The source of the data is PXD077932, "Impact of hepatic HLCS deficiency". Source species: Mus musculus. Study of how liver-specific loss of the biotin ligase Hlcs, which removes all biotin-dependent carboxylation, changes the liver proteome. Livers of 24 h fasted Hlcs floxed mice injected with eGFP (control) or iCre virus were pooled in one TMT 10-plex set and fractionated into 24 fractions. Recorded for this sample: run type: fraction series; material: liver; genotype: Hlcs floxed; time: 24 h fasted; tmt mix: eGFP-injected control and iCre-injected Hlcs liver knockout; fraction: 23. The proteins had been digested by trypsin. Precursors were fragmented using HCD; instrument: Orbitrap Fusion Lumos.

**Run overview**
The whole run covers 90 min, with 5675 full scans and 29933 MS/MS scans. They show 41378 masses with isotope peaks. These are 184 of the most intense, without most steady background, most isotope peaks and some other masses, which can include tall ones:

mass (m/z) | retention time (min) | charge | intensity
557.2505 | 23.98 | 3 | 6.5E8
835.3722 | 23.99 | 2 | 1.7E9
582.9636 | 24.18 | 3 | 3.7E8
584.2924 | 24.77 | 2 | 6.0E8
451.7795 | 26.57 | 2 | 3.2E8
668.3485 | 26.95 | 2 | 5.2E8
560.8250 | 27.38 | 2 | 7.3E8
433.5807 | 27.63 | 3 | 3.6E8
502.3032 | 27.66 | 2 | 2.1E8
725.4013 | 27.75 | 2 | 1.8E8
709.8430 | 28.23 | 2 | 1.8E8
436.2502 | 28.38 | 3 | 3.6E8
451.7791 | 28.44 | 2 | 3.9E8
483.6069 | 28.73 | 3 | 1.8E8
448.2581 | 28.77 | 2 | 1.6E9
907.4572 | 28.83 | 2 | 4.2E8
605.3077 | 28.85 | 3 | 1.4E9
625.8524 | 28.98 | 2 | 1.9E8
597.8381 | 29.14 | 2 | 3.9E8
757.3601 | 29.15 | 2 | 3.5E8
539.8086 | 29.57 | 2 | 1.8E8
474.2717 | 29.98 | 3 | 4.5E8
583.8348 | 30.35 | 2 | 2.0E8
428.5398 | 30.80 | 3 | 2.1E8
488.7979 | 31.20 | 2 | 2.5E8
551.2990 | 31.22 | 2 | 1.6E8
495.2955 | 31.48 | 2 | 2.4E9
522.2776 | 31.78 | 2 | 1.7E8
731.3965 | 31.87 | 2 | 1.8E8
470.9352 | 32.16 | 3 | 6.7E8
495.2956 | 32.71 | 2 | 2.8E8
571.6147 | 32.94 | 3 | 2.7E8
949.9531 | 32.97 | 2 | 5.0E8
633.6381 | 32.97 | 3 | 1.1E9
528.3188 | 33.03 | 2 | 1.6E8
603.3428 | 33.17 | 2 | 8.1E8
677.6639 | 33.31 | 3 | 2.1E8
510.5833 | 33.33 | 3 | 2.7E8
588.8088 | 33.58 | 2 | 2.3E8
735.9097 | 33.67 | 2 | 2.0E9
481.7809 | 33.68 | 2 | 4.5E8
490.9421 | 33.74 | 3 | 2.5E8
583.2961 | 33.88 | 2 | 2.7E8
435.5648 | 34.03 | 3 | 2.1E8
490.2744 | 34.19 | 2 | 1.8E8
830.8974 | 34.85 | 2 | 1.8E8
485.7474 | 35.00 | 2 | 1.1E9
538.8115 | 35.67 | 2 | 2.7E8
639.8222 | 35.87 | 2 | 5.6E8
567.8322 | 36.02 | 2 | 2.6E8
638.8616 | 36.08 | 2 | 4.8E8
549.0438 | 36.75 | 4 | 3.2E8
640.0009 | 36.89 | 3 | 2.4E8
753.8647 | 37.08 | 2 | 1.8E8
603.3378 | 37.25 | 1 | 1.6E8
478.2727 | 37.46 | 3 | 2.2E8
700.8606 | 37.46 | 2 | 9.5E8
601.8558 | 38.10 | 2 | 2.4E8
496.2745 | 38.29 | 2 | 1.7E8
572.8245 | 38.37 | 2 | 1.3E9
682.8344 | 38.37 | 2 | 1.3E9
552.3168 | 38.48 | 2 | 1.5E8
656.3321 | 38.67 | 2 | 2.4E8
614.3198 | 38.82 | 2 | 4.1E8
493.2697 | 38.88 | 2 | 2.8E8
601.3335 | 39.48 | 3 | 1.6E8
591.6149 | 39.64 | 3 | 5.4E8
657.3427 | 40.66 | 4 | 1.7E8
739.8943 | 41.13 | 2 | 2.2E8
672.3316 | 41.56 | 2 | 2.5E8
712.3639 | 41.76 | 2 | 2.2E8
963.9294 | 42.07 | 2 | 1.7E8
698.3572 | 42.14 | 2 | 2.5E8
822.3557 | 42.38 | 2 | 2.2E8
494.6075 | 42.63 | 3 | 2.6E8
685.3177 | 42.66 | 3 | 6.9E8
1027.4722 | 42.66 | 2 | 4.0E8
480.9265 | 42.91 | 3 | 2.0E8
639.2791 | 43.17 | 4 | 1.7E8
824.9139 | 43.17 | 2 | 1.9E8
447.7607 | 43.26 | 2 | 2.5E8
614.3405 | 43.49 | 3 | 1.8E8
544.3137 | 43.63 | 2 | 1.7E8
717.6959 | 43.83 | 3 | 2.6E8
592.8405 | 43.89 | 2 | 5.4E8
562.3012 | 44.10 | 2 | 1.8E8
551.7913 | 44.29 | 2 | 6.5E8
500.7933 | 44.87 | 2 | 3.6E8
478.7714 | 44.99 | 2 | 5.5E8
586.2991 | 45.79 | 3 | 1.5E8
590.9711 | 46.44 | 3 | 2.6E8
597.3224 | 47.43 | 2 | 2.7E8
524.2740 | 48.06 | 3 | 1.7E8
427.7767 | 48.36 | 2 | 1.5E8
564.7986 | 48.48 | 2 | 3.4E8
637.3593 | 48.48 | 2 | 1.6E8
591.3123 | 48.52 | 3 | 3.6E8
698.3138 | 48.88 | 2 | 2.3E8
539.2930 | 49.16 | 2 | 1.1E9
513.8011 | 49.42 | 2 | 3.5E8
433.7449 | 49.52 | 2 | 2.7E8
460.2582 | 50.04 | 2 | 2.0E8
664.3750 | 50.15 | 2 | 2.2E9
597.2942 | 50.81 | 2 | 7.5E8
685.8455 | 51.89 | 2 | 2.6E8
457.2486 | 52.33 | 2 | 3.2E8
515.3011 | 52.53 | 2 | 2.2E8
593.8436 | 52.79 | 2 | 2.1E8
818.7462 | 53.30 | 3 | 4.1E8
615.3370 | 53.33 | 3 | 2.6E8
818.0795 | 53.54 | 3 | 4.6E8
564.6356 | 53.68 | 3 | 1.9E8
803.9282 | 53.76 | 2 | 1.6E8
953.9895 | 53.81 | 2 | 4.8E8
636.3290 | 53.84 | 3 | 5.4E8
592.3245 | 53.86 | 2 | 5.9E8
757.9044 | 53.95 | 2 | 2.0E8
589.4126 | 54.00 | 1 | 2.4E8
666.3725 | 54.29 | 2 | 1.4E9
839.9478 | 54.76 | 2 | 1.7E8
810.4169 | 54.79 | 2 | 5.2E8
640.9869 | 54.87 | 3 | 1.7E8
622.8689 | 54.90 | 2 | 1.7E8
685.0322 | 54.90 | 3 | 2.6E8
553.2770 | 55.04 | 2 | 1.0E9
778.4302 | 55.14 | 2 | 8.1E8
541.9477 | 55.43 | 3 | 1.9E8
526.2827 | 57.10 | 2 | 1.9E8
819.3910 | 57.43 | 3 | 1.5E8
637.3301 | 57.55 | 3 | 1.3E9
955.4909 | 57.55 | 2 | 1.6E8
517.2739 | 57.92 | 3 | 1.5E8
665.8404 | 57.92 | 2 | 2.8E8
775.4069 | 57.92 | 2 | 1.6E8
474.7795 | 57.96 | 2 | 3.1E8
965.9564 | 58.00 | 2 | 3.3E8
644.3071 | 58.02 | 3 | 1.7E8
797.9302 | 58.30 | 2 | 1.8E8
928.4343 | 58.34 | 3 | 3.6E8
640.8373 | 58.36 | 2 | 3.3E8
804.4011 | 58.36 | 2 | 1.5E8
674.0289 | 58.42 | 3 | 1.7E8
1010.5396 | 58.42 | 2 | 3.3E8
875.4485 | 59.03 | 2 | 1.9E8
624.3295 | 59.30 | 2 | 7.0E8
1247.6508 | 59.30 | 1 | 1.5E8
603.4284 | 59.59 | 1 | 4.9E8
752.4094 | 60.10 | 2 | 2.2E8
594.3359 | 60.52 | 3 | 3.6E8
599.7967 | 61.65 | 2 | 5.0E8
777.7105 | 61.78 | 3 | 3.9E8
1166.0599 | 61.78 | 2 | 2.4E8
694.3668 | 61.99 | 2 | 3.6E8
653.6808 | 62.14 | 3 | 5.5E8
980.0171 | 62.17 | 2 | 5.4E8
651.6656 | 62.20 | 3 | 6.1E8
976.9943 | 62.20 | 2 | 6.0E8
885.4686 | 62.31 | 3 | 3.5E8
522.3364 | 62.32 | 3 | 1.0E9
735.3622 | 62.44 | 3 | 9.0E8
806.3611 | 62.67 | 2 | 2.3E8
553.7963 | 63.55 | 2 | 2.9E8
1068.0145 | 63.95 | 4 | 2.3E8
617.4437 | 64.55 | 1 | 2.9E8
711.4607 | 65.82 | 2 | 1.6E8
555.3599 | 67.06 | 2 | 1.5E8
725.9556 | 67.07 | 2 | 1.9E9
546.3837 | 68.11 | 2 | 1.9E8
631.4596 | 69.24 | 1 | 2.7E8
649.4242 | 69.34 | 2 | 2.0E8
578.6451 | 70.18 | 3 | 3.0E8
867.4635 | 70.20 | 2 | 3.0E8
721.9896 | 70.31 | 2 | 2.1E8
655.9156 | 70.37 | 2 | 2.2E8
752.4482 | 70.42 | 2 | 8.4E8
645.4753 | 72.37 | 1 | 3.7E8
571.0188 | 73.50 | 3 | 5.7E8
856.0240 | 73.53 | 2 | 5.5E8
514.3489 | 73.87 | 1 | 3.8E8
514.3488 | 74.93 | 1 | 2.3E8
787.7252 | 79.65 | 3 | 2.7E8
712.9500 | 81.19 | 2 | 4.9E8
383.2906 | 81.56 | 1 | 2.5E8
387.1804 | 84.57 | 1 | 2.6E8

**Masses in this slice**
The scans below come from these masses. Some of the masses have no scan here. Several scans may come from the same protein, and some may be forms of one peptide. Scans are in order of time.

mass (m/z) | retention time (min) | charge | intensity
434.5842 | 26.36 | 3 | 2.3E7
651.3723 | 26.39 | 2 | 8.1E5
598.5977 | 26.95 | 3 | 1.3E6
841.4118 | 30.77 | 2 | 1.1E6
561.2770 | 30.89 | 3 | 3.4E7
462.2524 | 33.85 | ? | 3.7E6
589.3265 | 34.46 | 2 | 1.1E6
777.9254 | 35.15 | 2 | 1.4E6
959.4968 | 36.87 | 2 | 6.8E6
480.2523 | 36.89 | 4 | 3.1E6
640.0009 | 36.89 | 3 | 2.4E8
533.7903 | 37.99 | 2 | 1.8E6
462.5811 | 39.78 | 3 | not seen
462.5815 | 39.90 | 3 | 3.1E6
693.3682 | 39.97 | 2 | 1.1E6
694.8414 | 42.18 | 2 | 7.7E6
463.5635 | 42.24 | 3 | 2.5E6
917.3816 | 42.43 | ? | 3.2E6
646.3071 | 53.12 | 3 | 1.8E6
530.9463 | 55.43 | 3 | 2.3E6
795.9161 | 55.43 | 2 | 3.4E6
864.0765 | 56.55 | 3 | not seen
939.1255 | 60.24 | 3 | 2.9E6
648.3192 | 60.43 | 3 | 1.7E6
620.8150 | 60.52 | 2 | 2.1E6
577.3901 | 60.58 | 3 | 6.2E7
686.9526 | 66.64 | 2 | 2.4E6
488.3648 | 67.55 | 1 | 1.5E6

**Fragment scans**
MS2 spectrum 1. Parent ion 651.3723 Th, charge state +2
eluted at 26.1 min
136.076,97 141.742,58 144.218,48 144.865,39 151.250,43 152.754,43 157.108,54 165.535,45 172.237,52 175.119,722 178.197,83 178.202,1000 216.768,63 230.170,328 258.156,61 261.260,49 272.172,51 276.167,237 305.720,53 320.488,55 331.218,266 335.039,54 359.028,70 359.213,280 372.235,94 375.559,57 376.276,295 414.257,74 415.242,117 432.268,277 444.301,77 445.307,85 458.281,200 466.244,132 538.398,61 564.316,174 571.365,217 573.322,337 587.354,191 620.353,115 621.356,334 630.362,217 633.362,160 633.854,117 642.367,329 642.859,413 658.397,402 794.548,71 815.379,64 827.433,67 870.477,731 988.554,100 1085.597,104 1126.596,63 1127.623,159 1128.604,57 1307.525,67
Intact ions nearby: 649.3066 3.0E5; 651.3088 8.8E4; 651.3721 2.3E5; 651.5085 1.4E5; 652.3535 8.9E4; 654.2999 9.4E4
Interpreted peaks:
870.477: b_6
175.119: y_1
642.859: precursor-NH3^2+
658.397: b_4
642.367: precursor-H2O^2+
230.170: whole tag
359.213: b_1
432.268: y_3
331.218: y_2
571.365: b_3
458.281: b_2
564.316: b_8^2+
1127.623: b_8
415.242: y_3-NH3
414.257: y_3-H2O
827.433: y_7-NH3
258.156: TR internal
157.108: y_1-H2O
Assignment: (+229.16)-EVISPDTRR
Certainty: 0.99
Source protein: NADH-cytochrome b5 reductase 3 (Cyb5r3, Q9DCN2)

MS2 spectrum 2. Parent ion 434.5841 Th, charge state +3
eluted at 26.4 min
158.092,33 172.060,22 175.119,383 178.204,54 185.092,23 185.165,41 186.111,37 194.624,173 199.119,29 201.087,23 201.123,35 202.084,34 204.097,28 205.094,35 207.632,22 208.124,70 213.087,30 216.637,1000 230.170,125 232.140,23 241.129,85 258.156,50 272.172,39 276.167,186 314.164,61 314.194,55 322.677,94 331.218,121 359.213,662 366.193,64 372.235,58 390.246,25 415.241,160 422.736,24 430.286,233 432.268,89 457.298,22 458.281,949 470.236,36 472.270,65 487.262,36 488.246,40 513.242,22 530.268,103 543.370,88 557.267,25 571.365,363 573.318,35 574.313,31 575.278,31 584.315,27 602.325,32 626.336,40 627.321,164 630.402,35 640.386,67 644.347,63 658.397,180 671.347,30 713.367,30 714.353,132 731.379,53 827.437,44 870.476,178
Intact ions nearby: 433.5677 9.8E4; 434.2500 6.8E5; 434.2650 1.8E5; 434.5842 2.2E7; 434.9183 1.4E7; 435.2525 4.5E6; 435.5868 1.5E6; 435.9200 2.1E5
Same neutral mass as scan 1, at another charge and at about the same time. Recurring here: that scan's b_1, b_2, b_3, b_4, b_6, y_1, y_2 and y_3.
Interpreted peaks:
216.637: y_3^2+
458.281: b_2
359.213: b_1
175.119: y_1
571.365: b_3
430.286: a_2
658.397: b_4
870.476: b_6
627.321: y_5-NH3
415.241: y_3-NH3
714.353: y_6-NH3
230.170: whole tag
331.218: y_2
530.268: y_4-NH3
322.677: y_5^2+
432.268: y_3
543.370: a_3
208.124: y_3-NH3^2+
640.386: b_4-H2O
472.270: y_8^2+
366.193: y_6^2+
644.347: y_5
314.164: y_5-NH3^2+
314.194: y_2-NH3
731.379: y_6
258.156: TR internal
827.437: y_7-NH3
626.336: y_5-H2O
470.236: PDTR internal
201.123: IS internal
630.402: a_4
158.092: y_1-NH3
713.367: y_6-H2O
213.087: PD internal
422.736: y_7^2+
185.092: SP internal
207.632: y_3-H2O^2+
Assignment: (+229.16)-EVISPDTRR
Certainty: 0.99
Source protein: NADH-cytochrome b5 reductase 3 (Cyb5r3, Q9DCN2)

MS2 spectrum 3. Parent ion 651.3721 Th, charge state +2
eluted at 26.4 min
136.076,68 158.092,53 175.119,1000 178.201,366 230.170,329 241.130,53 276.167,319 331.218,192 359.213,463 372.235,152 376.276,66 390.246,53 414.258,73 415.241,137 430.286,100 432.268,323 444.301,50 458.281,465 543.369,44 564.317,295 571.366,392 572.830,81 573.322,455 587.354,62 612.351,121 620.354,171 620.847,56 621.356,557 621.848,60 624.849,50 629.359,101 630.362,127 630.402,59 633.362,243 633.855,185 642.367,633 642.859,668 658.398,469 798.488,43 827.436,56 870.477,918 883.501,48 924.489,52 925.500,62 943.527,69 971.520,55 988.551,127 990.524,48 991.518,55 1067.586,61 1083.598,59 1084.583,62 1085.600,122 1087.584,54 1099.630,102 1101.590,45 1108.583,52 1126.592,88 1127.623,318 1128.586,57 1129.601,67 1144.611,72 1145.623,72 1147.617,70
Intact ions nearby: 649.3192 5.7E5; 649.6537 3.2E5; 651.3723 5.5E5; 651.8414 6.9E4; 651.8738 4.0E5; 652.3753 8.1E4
The same precursor as scan 1 and at about the same time. The peaks in common include that scan's b_3, b_4, b_6, b_8, b_8^2+, y_1, y_2 and y_3.
Interpreted peaks:
175.119: y_1
870.477: b_6
642.859: precursor-NH3^2+
642.367: precursor-H2O^2+
658.398: b_4
458.281: b_2
359.213: b_1
571.366: b_3
230.170: whole tag
432.268: y_3
1127.623: b_8
564.317: b_8^2+
331.218: y_2
415.241: y_3-NH3
1099.630: a_8
430.286: a_2
414.258: y_3-H2O
943.527: y_8
630.402: a_4
827.436: y_7-NH3
971.520: b_7
158.092: y_1-NH3
543.369: a_3
Assignment: (+229.16)-EVISPDTRR
Certainty: 0.99
Source protein: NADH-cytochrome b5 reductase 3 (Cyb5r3, Q9DCN2)

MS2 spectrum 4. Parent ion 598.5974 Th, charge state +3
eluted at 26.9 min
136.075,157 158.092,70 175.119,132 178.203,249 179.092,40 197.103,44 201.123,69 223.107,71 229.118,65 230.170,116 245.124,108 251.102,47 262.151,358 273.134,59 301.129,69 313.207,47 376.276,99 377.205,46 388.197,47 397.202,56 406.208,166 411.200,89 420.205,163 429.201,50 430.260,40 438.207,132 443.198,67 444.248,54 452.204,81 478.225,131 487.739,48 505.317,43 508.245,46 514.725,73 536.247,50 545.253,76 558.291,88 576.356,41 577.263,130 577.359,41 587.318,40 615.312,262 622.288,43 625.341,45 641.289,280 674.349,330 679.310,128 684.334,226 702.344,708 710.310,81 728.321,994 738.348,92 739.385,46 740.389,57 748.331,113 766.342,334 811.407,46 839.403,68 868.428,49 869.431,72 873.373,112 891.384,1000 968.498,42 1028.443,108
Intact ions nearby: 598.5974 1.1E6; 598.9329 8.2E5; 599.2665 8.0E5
Interpreted peaks:
891.384: y_7
728.321: y_6
702.344: b_5-CH4SO
262.151: y_2
766.342: b_5
641.289: y_5
615.312: b_4-CH4SO
136.075: Imm-Y
175.119: y_1
478.225: y_4
577.263: precursor-CH4SO^3+
679.310: b_4
230.170: whole tag
748.331: b_5-H2O
873.373: y_7-H2O
245.124: y_2-NH3
1028.443: y_8
738.348: a_5
558.291: b_3-CH4SO
710.310: y_6-H2O
452.204: b_6^2+
514.725: y_8^2+
223.107: YS-CO internal
158.092: y_1-NH3
301.129: HY internal
839.403: b_6-CH4SO
443.198: b_6-H2O^2+
273.134: HY-CO internal
444.248: b_2-CH4SO
251.102: YS internal
377.205: b_1
508.245: b_2
622.288: b_3
Assignment: (+229.16)-M(+15.99)MNGSHYSYSESR
Certainty: 0.95
Source protein: Parkinson disease protein 7 homolog (Park7, Q99LX0)

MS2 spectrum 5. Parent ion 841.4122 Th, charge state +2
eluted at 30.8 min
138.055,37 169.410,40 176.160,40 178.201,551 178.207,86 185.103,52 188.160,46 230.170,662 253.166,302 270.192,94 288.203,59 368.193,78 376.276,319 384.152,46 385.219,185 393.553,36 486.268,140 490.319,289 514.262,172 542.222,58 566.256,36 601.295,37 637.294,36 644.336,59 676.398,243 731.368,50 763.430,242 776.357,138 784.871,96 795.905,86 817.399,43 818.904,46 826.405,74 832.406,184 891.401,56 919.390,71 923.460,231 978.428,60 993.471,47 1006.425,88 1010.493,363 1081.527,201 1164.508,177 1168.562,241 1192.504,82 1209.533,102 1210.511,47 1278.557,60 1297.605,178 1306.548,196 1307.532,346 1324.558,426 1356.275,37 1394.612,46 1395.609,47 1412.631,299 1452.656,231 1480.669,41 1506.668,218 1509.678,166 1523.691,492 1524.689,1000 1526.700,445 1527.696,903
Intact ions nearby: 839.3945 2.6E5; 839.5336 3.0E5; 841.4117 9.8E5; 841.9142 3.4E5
Interpreted peaks:
230.170: whole tag
1010.493: y_6
376.276: y_1
253.166: b_2-NH3
1412.631: y_10
490.319: y_2
676.398: y_3
763.430: y_4
1168.562: y_8
923.460: y_5
1081.527: y_7
1306.548: b_11
385.219: b_3
832.406: precursor-H2O^2+
1297.605: y_9
1164.508: a_10
514.262: b_4
486.268: a_4
776.357: y_11-NH3^2+
784.871: y_11^2+
270.192: b_2
1006.425: b_9
1192.504: b_10
368.193: b_3-NH3
919.390: b_8
1278.557: a_11
978.428: a_9
891.401: a_8
1395.609: y_10-NH3
993.471: y_6-NH3
1394.612: y_10-H2O
601.295: b_5
Assignment: IRDESASC(+57.02)SWNK(+229.16)
Certainty: 0.99
Source protein: Xylulose kinase (Xylb, Q3TNA1)

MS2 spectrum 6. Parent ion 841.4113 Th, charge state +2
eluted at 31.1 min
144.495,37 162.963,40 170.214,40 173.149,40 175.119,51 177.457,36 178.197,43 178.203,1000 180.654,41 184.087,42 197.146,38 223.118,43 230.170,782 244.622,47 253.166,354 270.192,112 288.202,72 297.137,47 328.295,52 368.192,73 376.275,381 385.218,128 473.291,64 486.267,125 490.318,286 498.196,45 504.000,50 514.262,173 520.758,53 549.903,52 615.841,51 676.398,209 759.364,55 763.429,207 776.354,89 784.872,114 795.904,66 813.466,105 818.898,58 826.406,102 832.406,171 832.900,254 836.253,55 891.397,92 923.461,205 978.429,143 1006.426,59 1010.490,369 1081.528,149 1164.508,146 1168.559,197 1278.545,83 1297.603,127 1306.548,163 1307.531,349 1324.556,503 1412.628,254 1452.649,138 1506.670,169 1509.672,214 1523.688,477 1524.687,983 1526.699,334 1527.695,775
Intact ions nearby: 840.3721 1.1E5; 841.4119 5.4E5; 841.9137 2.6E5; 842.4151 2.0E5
The same precursor as scan 5 and at about the same time. The peaks in common include scan 5's y_4, y_5, y_6, y_7, y_8, y_9, y_10 and y_11^2+.
Interpreted peaks:
230.170: whole tag
376.275: y_1
1010.490: y_6
253.166: b_2-NH3
490.318: y_2
1412.628: y_10
832.900: precursor-NH3^2+
676.398: y_3
763.429: y_4
923.461: y_5
1168.559: y_8
514.262: b_4
832.406: precursor-H2O^2+
1306.548: b_11
1081.528: y_7
978.429: a_9
385.218: b_3
1297.603: y_9
486.267: a_4
784.872: y_11^2+
270.192: b_2
776.354: y_11-NH3^2+
1278.545: a_11
368.192: b_3-NH3
473.291: y_2-NH3
1006.426: b_9
759.364: b_7
Assignment: IRDESASC(+57.02)SWNK(+229.16)
Certainty: 0.99
Source protein: Xylulose kinase (Xylb, Q3TNA1)

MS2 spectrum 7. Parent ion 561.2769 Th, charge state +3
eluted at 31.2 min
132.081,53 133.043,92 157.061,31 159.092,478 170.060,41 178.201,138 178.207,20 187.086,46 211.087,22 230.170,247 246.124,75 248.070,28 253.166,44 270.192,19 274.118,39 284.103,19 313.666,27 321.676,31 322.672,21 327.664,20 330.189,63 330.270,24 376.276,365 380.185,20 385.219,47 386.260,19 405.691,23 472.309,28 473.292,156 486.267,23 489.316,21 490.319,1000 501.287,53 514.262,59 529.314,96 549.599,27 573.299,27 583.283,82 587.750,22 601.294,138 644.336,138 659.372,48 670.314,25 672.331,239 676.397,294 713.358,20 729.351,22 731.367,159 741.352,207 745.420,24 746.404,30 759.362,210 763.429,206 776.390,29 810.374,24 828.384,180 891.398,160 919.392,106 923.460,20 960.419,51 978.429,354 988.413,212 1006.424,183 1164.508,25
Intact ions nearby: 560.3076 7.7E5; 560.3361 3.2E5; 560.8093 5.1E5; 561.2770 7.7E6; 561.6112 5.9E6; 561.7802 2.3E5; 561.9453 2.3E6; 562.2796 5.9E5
Same neutral mass as scan 6, in a different charge state and at about the same time. The peaks in common include scan 6's b_4, b_7, b_9, y_1, y_2, y_3, y_4 and y_5.
Interpreted peaks:
490.319: y_2
159.092: Imm-W
376.276: y_1
978.429: a_9
676.397: y_3
230.170: whole tag
672.331: b_6
988.413: b_9-H2O
759.362: b_7
741.352: b_7-H2O
763.429: y_4
1006.424: b_9
891.398: a_8
731.367: a_7
473.292: y_2-NH3
601.294: b_5
644.336: a_6
919.392: b_8
133.043: Imm-C(cam)
583.283: b_5-H2O
246.124: SW-CO internal
330.189: y_3-NH3^2+
514.262: b_4
659.372: y_3-NH3
385.219: b_3
253.166: b_2-NH3
274.118: SW internal
746.404: y_4-NH3
472.309: y_2-H2O
248.070: SC(+57.02) internal
573.299: a_5
745.420: y_4-H2O
486.267: a_4
587.750: b_10-H2O^2+
380.185: b_7^2+
327.664: b_6-H2O^2+
923.460: y_5
270.192: b_2
Assignment: IRDESASC(+57.02)SWNK(+229.16)
Certainty: 0.99
Source protein: Xylulose kinase (Xylb, Q3TNA1)

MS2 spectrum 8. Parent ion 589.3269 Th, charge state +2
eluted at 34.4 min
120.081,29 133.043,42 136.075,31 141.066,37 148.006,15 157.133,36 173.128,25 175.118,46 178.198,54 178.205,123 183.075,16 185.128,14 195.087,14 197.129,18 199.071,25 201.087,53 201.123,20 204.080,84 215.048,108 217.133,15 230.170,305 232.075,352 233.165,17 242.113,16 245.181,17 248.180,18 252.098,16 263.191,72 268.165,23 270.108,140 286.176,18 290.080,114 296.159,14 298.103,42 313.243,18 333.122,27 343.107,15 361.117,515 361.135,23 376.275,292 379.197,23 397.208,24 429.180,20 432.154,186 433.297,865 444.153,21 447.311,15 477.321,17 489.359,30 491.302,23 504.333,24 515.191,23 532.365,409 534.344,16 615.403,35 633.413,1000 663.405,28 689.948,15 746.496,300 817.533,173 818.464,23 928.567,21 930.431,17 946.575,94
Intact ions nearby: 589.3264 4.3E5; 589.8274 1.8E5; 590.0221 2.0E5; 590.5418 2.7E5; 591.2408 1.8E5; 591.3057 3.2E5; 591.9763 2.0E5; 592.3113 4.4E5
Interpreted peaks:
633.413: y_4
433.297: y_2
361.117: b_3
532.365: y_3
232.075: b_2
230.170: whole tag
746.496: y_5
376.275: y_1
432.154: b_4
817.533: y_6
290.080: C(+57.02)E internal
946.575: y_7
204.080: a_2
201.087: EA internal
133.043: Imm-C(cam)
157.133: AI-CO internal
615.403: y_4-H2O
333.122: a_3
173.128: TV-CO internal
268.165: AIT-H2O internal
928.567: y_7-H2O
201.123: TV internal
286.176: AIT internal
183.075: EA-H2O internal
343.107: b_3-H2O
185.128: AI internal
Assignment: AC(+57.02)EAITVGK(+229.16)
Certainty: 0.99
Source protein: Guanine nucleotide-binding protein-like 1 (Gnl1, P36916)

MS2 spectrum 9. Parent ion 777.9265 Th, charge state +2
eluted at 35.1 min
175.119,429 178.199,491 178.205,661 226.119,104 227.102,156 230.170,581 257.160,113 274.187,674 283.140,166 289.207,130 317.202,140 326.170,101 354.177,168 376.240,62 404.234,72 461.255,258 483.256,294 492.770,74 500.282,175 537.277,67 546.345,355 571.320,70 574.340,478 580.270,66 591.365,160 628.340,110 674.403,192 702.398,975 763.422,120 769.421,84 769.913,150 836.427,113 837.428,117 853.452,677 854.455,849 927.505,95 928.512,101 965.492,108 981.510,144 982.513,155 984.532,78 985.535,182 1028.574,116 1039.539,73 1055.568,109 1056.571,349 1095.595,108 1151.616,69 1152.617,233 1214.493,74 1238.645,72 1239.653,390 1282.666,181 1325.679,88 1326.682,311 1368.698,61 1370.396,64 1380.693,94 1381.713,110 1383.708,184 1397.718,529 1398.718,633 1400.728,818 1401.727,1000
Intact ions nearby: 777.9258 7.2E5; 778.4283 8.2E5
Interpreted peaks:
702.398: b_5
853.452: y_8
274.187: y_2
230.170: whole tag
574.340: b_4
175.119: y_1
546.345: a_4
483.256: y_4-NH3
461.255: b_3
1152.617: b_10
674.403: a_5
500.282: y_4
354.177: QPQ internal
283.140: PQG internal
982.513: y_9 iso1
981.510: y_9
317.202: b_1
289.207: a_1
837.428: y_8-NH3 iso1
257.160: y_2-NH3
836.427: y_8-NH3
628.340: y_6
1055.568: b_9
226.119: GAP internal
326.170: PEV internal
928.512: b_7 iso1
927.505: b_7
984.532: b_8
404.234: b_2
1238.645: y_12
571.320: y_5
1151.616: y_11
580.270: PQGAPE internal
376.240: a_2
Assignment: (+229.16)-SSGLQPQGAPEVR
Certainty: 0.99
Source protein: Kinesin family member 13B (Kif13b, A0A286YCV9)

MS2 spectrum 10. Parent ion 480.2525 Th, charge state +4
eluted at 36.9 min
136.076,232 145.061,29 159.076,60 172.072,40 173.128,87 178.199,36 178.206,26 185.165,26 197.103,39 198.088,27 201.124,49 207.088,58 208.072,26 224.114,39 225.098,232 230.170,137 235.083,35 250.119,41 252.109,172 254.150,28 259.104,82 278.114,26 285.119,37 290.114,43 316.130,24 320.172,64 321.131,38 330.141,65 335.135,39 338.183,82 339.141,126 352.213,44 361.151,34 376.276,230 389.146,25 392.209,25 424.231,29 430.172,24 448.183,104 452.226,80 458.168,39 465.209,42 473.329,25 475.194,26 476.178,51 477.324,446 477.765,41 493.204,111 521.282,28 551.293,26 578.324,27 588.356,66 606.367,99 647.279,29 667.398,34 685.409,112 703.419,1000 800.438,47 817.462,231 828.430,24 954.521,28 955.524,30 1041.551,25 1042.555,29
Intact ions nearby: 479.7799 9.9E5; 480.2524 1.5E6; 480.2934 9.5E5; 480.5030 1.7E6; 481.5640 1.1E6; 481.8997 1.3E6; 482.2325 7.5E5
Interpreted peaks:
703.419: y_4
477.324: y_2
136.076: Imm-Y
225.098: SH internal
817.462: y_5
376.276: y_1
252.109: HN internal
230.170: whole tag
339.141: SHN internal
685.409: y_4-H2O
493.204: b_5
606.367: y_3
173.128: TV-CO internal
259.104: SGN internal
338.183: ISH internal
452.226: ISHN internal
588.356: y_3-H2O
330.141: b_4
320.172: ISH-H2O internal
159.076: b_2
207.088: SH-H2O internal
476.178: b_5-NH3
201.124: TV internal
800.438: y_5-NH3
352.213: y_4^2+
465.209: a_5
477.765: y_6^2+
250.119: NY-CO internal
172.072: GN internal
197.103: SH-CO internal
335.135: GNY internal
224.114: HN-CO internal
321.131: SHN-H2O internal
955.524: y_6 iso1
145.061: SG internal
647.279: b_7-H2O
1042.555: y_7 iso1
521.282: y_7^2+
954.521: y_6
198.088: b_3-H2O
278.114: NY internal
475.194: b_5-H2O
1041.551: y_7
Assignment: ASGNYATVISHNPETK(+229.16)
Certainty: 0.99
Source protein: Large ribosomal subunit protein uL2 (Rpl8, P62918)

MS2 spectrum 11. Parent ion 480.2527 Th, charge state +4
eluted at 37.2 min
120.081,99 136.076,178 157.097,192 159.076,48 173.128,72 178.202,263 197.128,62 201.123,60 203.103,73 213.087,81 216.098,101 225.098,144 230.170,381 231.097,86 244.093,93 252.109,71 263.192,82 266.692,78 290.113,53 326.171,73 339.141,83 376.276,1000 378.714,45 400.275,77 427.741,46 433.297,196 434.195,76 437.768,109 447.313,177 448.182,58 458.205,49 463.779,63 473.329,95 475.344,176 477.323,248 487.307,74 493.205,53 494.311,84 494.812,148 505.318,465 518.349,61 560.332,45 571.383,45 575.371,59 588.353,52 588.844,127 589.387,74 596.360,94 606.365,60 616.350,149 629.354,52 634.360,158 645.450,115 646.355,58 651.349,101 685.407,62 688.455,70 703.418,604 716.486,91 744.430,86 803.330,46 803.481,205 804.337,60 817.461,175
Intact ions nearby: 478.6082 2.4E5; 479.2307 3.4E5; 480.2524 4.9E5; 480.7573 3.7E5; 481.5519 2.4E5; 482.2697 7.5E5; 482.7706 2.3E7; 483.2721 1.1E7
The same precursor as scan 10 and at about the same time. The peaks in common include scan 10's b_2, b_5, y_1, y_2, y_3, y_4 and y_5.
Interpreted peaks:
376.276: y_1
703.418: y_4
230.170: whole tag
477.323: y_2
136.076: Imm-Y
817.461: y_5
216.098: b_3
339.141: SHN internal
685.407: y_4-H2O
606.365: y_3
493.205: b_5
588.353: y_3-H2O
159.076: b_2
Assignment: ASGNYATVISHNPETK(+229.16)
Certainty: 0.99
Source protein: Large ribosomal subunit protein uL2 (Rpl8, P62918)

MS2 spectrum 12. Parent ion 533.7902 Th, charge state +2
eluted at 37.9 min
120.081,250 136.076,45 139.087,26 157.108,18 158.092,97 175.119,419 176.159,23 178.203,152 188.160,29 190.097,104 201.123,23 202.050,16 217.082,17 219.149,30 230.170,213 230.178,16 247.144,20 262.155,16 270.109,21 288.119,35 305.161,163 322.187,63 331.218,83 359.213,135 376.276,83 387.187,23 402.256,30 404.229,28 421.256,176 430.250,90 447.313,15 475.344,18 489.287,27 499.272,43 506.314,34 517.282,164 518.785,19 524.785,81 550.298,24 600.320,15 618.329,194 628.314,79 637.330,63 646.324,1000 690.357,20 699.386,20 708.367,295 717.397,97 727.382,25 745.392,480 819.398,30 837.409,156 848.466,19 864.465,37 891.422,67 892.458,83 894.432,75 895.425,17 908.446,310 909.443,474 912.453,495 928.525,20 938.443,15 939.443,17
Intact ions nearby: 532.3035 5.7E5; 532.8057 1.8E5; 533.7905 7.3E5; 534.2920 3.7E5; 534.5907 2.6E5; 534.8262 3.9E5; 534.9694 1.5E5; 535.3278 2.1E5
Interpreted peaks:
646.324: b_4
745.392: b_5
175.119: y_1
708.367: y_6
120.081: Imm-F
230.170: whole tag
618.329: a_4
421.256: y_3
517.282: b_3
305.161: y_2-NH3
359.213: b_1
158.092: y_1-NH3
717.397: a_5
430.250: b_2
892.458: b_6
331.218: a_1
524.785: precursor-H2O^2+
628.314: b_4-H2O
637.330: y_5
322.187: y_2
499.272: b_3-H2O
864.465: a_6
288.119: ASE internal
402.256: a_2
219.149: VF-CO internal
404.229: y_3-NH3
489.287: a_3
727.382: b_5-H2O
550.298: y_4
387.187: ASEV internal
270.109: ASE-H2O internal
247.144: VF internal
690.357: y_6-H2O
157.108: y_1-H2O
217.082: SE internal
Assignment: (+229.16)-EASEVFR
Certainty: 0.99
Source protein: N-alpha-acetyltransferase 16, NatA auxiliary subunit (Naa16, Q9DBB4)

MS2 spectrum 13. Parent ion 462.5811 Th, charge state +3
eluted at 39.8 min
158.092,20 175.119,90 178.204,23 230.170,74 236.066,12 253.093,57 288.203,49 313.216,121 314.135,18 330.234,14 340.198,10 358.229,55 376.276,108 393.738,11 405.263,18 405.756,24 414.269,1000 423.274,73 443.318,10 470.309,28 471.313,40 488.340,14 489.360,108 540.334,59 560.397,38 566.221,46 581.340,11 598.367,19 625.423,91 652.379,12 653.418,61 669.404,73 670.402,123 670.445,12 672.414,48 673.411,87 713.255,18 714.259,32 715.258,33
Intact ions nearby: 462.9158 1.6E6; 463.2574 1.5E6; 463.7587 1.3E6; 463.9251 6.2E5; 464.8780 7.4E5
Interpreted peaks:
376.276: y_1
489.360: y_2
230.170: whole tag
253.093: b_2
566.221: b_5
560.397: y_3
713.255: b_6
Assignment: DHPTDM(+15.99)LALK(+229.16)
Certainty: 0.85
Source protein: Tetratricopeptide repeat protein 38 (Ttc38, A3KMP2)

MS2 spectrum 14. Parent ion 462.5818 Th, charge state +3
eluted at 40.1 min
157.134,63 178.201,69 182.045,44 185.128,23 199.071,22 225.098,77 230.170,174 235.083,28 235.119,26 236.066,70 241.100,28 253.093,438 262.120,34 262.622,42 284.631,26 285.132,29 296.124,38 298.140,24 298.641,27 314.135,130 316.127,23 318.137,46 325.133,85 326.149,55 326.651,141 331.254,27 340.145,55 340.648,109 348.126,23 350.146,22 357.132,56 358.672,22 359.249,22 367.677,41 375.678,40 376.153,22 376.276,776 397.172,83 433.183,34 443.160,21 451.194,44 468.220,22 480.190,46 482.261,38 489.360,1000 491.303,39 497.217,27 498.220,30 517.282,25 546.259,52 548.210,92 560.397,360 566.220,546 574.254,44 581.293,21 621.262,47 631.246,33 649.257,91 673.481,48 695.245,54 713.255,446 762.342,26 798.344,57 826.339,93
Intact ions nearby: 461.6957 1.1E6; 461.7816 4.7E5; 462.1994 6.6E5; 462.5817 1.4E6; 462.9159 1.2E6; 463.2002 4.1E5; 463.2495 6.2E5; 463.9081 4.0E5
Same precursor as scan 13 and at about the same time. The peaks in common include that scan's b_2, b_5, b_6, y_1, y_2 and y_3.
Interpreted peaks:
489.360: y_2
376.276: y_1
566.220: b_5
713.255: b_6
253.093: b_2
560.397: y_3
230.170: whole tag
314.135: PTD internal
826.339: b_7
548.210: b_5-H2O
649.257: b_6-CH4SO
225.098: a_2
157.134: LA-CO internal
798.344: a_7
357.132: b_6^2+
695.245: b_6-H2O
673.481: y_4
574.254: PTDM(+15.99)L internal
451.194: b_4
296.124: PTD-H2O internal
433.183: b_4-H2O
235.083: b_2-H2O
235.119: HP internal
762.342: b_7-CH4SO
348.126: b_6-H2O^2+
185.128: LA internal
376.153: DM(+15.99)L internal
359.249: y_1-NH3
350.146: b_3
Assignment: DHPTDM(+15.99)LALK(+229.16)
Certainty: 0.99
Source protein: Tetratricopeptide repeat protein 38 (Ttc38, A3KMP2)

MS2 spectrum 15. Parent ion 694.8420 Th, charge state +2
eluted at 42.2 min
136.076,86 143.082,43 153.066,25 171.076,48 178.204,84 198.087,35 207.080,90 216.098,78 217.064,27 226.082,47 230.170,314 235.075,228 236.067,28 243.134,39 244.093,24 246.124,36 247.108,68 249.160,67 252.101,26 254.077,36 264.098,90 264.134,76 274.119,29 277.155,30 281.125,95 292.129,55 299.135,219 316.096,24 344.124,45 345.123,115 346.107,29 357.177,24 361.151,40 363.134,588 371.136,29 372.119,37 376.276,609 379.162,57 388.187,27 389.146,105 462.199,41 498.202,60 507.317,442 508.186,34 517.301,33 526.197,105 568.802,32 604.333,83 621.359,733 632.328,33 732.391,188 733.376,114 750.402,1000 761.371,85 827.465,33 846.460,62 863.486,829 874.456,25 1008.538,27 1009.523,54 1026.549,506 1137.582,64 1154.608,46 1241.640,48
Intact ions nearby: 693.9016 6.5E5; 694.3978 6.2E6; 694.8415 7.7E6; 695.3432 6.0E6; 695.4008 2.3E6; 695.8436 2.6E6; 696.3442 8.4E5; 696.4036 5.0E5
Interpreted peaks:
750.402: y_4
863.486: y_5
621.359: y_3
376.276: y_1
363.134: b_3
1026.549: y_6
507.317: y_2
230.170: whole tag
235.075: b_2
299.135: b_3-CH4SO
732.391: y_4-H2O
345.123: b_3-H2O
733.376: y_4-NH3
526.197: b_4
207.080: a_2
136.076: Imm-Y
604.333: y_3-NH3
216.098: SQ internal
264.134: QY-CO internal
249.160: YL-CO internal
1137.582: y_7-NH3
846.460: y_5-NH3
498.202: a_4
379.162: SQY internal
292.129: QY internal
1009.523: y_6-NH3
171.076: b_2-CH4SO
1241.640: y_8
226.082: EN-H2O internal
1154.608: y_7
462.199: b_4-CH4SO
361.151: SQY-H2O internal
243.134: LE internal
198.087: SQ-H2O internal
508.186: b_4-H2O
568.802: y_7-H2O^2+
277.155: YL internal
346.107: b_3-NH3
1008.538: y_6-H2O
217.064: b_2-H2O
357.177: LEN internal
244.093: EN internal
Assignment: M(+15.99)SQYLENMK(+229.16)
Certainty: 0.99
Source protein: NADH-cytochrome b5 reductase 3 (Cyb5r3, Q9DCN2)

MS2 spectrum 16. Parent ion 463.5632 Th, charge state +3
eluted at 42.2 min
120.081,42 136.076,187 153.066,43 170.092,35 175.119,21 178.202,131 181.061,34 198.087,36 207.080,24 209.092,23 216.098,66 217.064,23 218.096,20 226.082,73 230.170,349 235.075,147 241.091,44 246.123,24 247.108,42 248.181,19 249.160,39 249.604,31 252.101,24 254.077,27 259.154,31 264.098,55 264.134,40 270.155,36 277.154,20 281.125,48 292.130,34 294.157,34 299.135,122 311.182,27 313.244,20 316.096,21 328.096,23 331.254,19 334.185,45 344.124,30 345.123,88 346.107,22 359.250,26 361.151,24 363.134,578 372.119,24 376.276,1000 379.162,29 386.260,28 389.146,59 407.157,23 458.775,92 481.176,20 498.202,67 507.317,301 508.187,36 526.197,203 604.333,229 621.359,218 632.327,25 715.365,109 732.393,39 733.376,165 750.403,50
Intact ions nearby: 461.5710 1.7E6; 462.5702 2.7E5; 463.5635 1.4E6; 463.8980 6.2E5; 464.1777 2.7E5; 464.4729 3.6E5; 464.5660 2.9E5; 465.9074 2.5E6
Same neutral mass as scan 15, in a different charge state and at about the same time. Recurring here: scan 15's b_2, b_3, b_4, y_1, y_2, y_3 and y_4.
Interpreted peaks:
376.276: y_1
363.134: b_3
230.170: whole tag
507.317: y_2
604.333: y_3-NH3
621.359: y_3
526.197: b_4
136.076: Imm-Y
733.376: y_4-NH3
235.075: b_2
299.135: b_3-CH4SO
345.123: b_3-H2O
498.202: a_4
216.098: SQ internal
750.403: y_4
264.134: QY-CO internal
732.393: y_4-H2O
249.160: YL-CO internal
508.187: b_4-H2O
198.087: SQ-H2O internal
292.130: QY internal
379.162: SQY internal
311.182: y_3^2+
359.250: y_1-NH3
361.151: SQY-H2O internal
207.080: a_2
217.064: b_2-H2O
346.107: b_3-NH3
277.154: YL internal
Assignment: M(+15.99)SQYLENMK(+229.16)
Certainty: 0.99
Source protein: NADH-cytochrome b5 reductase 3 (Cyb5r3, Q9DCN2)

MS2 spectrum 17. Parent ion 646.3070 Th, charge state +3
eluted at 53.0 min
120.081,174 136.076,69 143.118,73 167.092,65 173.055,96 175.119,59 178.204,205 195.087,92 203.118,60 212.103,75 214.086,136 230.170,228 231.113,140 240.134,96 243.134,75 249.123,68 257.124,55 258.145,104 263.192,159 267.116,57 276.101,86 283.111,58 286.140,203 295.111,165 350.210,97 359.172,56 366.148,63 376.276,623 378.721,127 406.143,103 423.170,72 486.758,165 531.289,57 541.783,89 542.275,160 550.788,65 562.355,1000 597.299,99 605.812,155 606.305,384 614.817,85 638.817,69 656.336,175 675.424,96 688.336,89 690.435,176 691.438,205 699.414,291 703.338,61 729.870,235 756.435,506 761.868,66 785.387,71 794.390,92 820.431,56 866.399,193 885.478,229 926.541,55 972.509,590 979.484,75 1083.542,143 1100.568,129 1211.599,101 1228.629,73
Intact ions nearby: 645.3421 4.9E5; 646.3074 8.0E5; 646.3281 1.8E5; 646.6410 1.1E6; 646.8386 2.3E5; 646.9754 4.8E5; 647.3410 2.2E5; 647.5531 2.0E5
Interpreted peaks:
562.355: y_2
376.276: y_1
972.509: y_6
756.435: y_4
606.305: y_8-NH3^2+
699.414: y_3
729.870: y_10-CH4SO^2+
885.478: y_5
230.170: whole tag
286.140: b_3
656.336: y_9-CH4SO^2+
120.081: Imm-F
295.111: FM(+15.99) internal
486.758: y_6^2+
542.275: y_7-NH3^2+
605.812: y_8-H2O^2+
1083.542: y_7-NH3
1100.568: y_7
378.721: y_4^2+
258.145: a_3
1211.599: y_8-NH3
350.210: y_3^2+
173.055: b_2
195.087: GH internal
541.783: y_7-H2O^2+
688.336: y_9^2+
276.101: M(+15.99)Q internal
614.817: y_8^2+
243.134: LE internal
1228.629: y_8
423.170: FM(+15.99)Q internal
761.868: y_10^2+
550.788: y_7^2+
167.092: GH-CO internal
267.116: FM(+15.99)-CO internal
257.124: QQ internal
Assignment: DGLEFM(+15.99)QQSEGHWK(+229.16)
Certainty: 0.99
Source protein: Tetratricopeptide repeat protein 38 (Ttc38, A3KMP2)

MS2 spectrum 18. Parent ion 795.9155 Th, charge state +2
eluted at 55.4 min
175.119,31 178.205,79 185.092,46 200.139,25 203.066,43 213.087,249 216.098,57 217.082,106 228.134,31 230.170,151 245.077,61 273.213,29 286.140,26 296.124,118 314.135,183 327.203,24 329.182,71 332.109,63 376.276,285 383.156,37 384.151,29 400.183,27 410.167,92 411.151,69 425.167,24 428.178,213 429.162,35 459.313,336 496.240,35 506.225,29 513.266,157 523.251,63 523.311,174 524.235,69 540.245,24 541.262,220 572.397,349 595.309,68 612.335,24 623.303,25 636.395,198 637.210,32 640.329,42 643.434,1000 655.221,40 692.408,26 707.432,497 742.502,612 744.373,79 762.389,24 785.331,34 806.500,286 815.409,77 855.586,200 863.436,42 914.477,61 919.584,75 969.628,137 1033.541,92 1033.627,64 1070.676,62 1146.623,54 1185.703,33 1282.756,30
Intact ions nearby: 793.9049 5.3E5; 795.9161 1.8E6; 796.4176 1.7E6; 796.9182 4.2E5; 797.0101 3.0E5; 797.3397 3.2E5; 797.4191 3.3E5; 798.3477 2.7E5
Interpreted peaks:
643.434: y_4-CH4SO
742.502: y_5-CH4SO
707.432: y_4
572.397: y_3-CH4SO
459.313: y_2-CH4SO
806.500: y_5
376.276: y_1
541.262: PDTNL internal
428.178: PDTN internal
855.586: y_6-CH4SO
636.395: y_3
314.135: a_3
523.311: y_2
230.170: whole tag
969.628: y_7-CH4SO
217.082: a_2
919.584: y_6
329.182: TNL internal
1033.627: y_7
1070.676: y_8-CH4SO
245.077: b_2
640.329: PDTNLV internal
655.221: b_6-NH3
785.331: b_7
1185.703: y_9-CH4SO
1282.756: y_10-CH4SO
327.203: NLV internal
Assignment: DEPDTNLVALM(+15.99)K(+229.16)
Certainty: 0.99
Source protein: Activator of 90 kDa heat shock protein ATPase homolog 1 (Ahsa1, Q8BK64)

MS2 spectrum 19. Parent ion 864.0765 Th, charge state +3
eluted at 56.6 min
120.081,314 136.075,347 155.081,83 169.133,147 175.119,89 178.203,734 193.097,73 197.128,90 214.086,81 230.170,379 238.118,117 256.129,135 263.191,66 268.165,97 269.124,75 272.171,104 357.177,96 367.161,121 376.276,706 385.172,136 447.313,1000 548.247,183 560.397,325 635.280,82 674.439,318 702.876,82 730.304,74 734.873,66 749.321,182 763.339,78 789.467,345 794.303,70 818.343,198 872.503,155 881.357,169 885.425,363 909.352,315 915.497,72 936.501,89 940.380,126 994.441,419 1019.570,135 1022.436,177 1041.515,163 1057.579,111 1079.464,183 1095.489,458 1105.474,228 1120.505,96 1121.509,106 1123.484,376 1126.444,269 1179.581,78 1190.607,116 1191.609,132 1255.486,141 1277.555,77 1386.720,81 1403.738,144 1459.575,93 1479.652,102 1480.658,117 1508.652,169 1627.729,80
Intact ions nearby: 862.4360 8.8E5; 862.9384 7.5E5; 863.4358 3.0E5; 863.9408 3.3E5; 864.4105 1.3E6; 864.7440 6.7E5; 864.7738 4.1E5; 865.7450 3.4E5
Interpreted peaks:
447.313: y_2
376.276: y_1
1095.489: a_9
994.441: a_8
230.170: whole tag
1123.484: b_9
789.467: y_5
560.397: y_3
674.439: y_4
909.352: b_7
120.081: Imm-F
1105.474: b_9-H2O
548.247: b_4
749.321: b_6
1022.436: b_8
881.357: a_7
872.503: y_6-CH4SO
1403.738: y_11-CH4SO
385.172: PGTE internal
256.129: TPG internal
1019.570: y_7-CH4SO
238.118: TPG-H2O internal
357.177: TPGT internal
936.501: y_6
635.280: b_5
1277.555: b_11
269.124: b_2-NH3
Assignment: ERFDSNC(+57.02)ITPGTEFM(+15.99)DNLAK(+229.16)
Certainty: 0.99
Source protein: 5'-3' exoribonuclease 2 (Xrn2, Q9DBR1)

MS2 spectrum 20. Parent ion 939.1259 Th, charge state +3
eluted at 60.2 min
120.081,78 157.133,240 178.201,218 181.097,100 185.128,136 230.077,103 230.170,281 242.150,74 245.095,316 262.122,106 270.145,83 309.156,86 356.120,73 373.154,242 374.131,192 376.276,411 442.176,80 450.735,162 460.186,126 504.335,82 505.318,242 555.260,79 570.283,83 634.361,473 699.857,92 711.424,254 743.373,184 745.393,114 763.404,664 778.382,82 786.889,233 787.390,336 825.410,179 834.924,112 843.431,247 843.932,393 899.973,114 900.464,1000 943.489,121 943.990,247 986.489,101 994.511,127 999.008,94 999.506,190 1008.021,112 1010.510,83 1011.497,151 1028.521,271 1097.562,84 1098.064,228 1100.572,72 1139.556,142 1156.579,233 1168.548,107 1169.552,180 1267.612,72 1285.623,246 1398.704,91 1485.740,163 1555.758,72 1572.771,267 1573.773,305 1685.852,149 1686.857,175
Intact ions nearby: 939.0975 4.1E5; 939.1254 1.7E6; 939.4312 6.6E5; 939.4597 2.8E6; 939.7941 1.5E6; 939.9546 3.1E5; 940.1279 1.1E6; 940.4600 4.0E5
Interpreted peaks:
900.464: y_5
763.404: y_4
634.361: y_3
376.276: y_1
843.932: y_12^2+ iso1
787.390: y_11^2+ iso1
245.095: PM(+15.99) internal
1573.773: y_11 iso1
230.170: whole tag
1028.521: y_6
1572.771: y_11
843.431: y_12^2+
943.990: y_14^2+ iso1
1285.623: y_8
505.318: y_2
373.154: PM(+15.99)Q internal
157.133: a_2
1156.579: y_7
786.889: y_11^2+
374.131: GSND internal
999.506: y_15-NH3^2+ iso1
743.373: y_10^2+
1686.857: y_12 iso1
1485.740: y_10
450.735: y_5^2+
1011.497: y_6-NH3
1685.852: y_12
1139.556: y_7-NH3
185.128: b_2
460.186: PM(+15.99)QS internal
943.489: y_14^2+
899.973: y_13^2+
745.393: y_4-H2O
834.924: y_12-NH3^2+
230.077: ND internal
999.008: y_15-NH3^2+
699.857: y_9^2+
1398.704: y_9
1010.510: y_6-H2O
570.283: y_7-NH3^2+
778.382: y_11-NH3^2+
242.150: b_3
1267.612: y_8-H2O
Assignment: ALGSNDPM(+15.99)QSILSSLEQQHEEEK(+229.16)
Certainty: 0.95
Source protein: Kinesin family member 13B (Kif13b, A0A286YCV9)

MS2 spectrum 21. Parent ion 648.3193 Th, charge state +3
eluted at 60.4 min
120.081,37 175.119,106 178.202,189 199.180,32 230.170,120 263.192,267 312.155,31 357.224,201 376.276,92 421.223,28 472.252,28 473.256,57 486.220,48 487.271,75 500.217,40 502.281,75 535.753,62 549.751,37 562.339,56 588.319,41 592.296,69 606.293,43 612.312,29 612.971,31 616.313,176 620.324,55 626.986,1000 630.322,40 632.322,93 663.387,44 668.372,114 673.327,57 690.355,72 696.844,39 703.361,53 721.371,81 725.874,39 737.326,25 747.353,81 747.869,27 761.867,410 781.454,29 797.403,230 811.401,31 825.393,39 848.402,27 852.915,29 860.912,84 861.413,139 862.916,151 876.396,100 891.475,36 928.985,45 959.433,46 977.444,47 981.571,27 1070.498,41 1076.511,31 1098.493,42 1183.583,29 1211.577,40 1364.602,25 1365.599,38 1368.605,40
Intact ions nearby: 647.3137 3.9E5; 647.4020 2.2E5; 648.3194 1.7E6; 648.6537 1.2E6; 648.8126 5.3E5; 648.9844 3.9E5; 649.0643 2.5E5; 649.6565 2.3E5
Interpreted peaks: -
Assignment: no reliable match

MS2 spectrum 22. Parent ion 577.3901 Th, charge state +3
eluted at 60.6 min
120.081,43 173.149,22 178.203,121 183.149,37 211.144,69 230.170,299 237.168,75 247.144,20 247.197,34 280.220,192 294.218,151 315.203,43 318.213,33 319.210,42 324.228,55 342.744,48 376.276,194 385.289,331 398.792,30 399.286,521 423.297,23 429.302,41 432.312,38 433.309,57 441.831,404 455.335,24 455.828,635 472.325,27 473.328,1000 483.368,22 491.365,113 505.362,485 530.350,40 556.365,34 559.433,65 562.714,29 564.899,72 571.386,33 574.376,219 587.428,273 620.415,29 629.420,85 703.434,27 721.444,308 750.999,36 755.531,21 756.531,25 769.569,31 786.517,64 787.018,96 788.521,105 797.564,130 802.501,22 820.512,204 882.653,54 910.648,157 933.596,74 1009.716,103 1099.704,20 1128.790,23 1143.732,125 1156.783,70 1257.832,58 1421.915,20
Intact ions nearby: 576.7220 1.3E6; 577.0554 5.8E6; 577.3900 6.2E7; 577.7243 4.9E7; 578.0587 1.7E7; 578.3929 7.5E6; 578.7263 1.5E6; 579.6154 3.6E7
Interpreted peaks:
473.328: y_2
455.828: b_4^2+
399.286: b_3^2+
505.362: b_5^2+
721.444: y_4
230.170: whole tag
587.428: b_1
574.376: y_3
820.512: y_5
376.276: y_1
910.648: b_4
294.218: b_1^2+
797.564: b_3
1143.732: y_8
1009.716: b_5
629.420: b_7^2+
237.168: y_2^2+
933.596: y_6
1156.783: b_6
211.144: PL internal
559.433: a_1
1257.832: b_7
324.228: PLI internal
882.653: a_4
342.744: b_2^2+
120.081: Imm-F
183.149: PL-CO internal
556.365: y_3-H2O
571.386: precursor-H2O^3+
769.569: a_3
620.415: b_7-H2O^2+
703.434: y_4-H2O
1128.790: a_6
423.297: PLIV internal
802.501: y_5-H2O
247.144: VF internal
Assignment: (+229.16)-K(+229.16)PLIVFTPK(+229.16)
Certainty: 0.99
Source protein: 2-oxoglutarate dehydrogenase complex component E1 (Ogdh, Q60597)

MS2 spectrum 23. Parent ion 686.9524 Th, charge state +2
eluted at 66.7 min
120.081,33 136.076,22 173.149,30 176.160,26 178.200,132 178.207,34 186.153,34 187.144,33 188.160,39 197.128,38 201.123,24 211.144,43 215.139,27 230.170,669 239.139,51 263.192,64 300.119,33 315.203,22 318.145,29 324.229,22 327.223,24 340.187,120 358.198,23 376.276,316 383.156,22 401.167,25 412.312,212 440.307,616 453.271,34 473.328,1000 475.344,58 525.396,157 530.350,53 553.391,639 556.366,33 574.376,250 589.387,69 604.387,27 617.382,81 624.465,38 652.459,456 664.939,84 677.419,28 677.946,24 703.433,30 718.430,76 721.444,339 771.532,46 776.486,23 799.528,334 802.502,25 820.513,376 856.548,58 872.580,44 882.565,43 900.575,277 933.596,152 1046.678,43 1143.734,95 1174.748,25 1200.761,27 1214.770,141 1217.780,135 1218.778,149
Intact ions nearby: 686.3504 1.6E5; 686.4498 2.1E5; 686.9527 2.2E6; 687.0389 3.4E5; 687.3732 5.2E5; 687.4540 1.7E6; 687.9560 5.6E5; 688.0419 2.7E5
Against scan 22, the neutral mass is about 357.26 Da lighter. Recurring here: that scan's y_1, y_2, y_3, y_4, y_5 and y_6. Shifted by that mass: scan 22's b_3 to 440.307 (b_2 here), b_4 to 553.391 (b_3 here), b_5 to 652.459 (b_4 here), b_6 to 799.528 (b_5 here), b_7 to 900.575 (b_6 here).
Interpreted peaks:
473.328: y_2
230.170: whole tag
553.391: b_3
440.307: b_2
652.459: b_4
820.513: y_5
721.444: y_4
799.528: b_5
376.276: y_1
900.575: b_6
574.376: y_3
412.312: a_2
525.396: a_3
933.596: y_6
771.532: a_5
872.580: a_6
882.565: b_6-H2O
1046.678: y_7
624.465: a_4
120.081: Imm-F
556.366: y_3-H2O
703.433: y_4-H2O
802.502: y_5-H2O
677.946: precursor-H2O^2+
327.223: b_1
Assignment: (+229.16)-PLIVFTPK(+229.16)
Certainty: 0.99
Source protein: 2-oxoglutarate dehydrogenase complex component E1 (Ogdh, Q60597)

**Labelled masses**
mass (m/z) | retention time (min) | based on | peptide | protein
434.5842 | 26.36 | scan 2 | (+229.16)-EVISPDTRR | Cyb5r3
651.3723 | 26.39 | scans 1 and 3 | (+229.16)-EVISPDTRR | Cyb5r3
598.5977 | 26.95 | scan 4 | (+229.16)-M(+15.99)MNGSHYSYSESR | Park7
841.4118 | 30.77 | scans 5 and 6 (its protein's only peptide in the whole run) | IRDESASC(+57.02)SWNK(+229.16) | Xylb (rests on one peptide)
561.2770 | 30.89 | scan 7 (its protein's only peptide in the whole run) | IRDESASC(+57.02)SWNK(+229.16) | Xylb (rests on one peptide)
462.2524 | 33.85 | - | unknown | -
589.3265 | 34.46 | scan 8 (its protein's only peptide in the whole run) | AC(+57.02)EAITVGK(+229.16) | Gnl1 (rests on one peptide)
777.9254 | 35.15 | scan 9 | (+229.16)-SSGLQPQGAPEVR | Kif13b
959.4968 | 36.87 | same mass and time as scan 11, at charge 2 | ASGNYATVISHNPETK(+229.16) | Rpl8
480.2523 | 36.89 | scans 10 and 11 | ASGNYATVISHNPETK(+229.16) | Rpl8
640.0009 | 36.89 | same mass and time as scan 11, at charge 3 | ASGNYATVISHNPETK(+229.16) | Rpl8
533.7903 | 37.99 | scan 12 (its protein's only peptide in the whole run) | (+229.16)-EASEVFR | Naa16 (rests on one peptide)
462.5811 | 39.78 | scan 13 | DHPTDM(+15.99)LALK(+229.16) | Ttc38
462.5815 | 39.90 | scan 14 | DHPTDM(+15.99)LALK(+229.16) | Ttc38
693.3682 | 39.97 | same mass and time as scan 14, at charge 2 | DHPTDM(+15.99)LALK(+229.16) | Ttc38
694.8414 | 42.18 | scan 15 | M(+15.99)SQYLENMK(+229.16) | Cyb5r3
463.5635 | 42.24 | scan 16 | M(+15.99)SQYLENMK(+229.16) | Cyb5r3
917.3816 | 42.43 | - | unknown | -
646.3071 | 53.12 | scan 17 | DGLEFM(+15.99)QQSEGHWK(+229.16) | Ttc38
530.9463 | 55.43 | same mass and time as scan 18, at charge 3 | DEPDTNLVALM(+15.99)K(+229.16) | Ahsa1
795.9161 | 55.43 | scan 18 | DEPDTNLVALM(+15.99)K(+229.16) | Ahsa1
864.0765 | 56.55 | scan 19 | ERFDSNC(+57.02)ITPGTEFM(+15.99)DNLAK(+229.16) | Xrn2
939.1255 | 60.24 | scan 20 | ALGSNDPM(+15.99)QSILSSLEQQHEEEK(+229.16) | Kif13b
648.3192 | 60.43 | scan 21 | unknown | -
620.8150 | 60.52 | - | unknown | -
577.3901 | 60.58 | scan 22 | (+229.16)-K(+229.16)PLIVFTPK(+229.16) | Ogdh
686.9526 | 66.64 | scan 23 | (+229.16)-PLIVFTPK(+229.16) | Ogdh
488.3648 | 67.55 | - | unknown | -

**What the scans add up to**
- Scans 1, 2, 3, 15 and 16: 2 peptides of NADH-cytochrome b5 reductase 3 (Cyb5r3, Q9DCN2). These scans cover residues 51-59 and 127-135 of its 301 residues.
- Scans 9 and 20: 2 peptides of Kinesin family member 13B (Kif13b, A0A286YCV9). These scans cover residues 600-622 and 1798-1810 of its 1847 residues.
- Scans 13, 14 and 17: 2 peptides of Tetratricopeptide repeat protein 38 (Ttc38, A3KMP2). These scans cover residues 133-142 and 228-241 of its 465 residues.
- Scans 22 and 23: 2 peptides of 2-oxoglutarate dehydrogenase complex component E1 (Ogdh, Q60597). These scans cover residues 852-860 of its 1023 residues.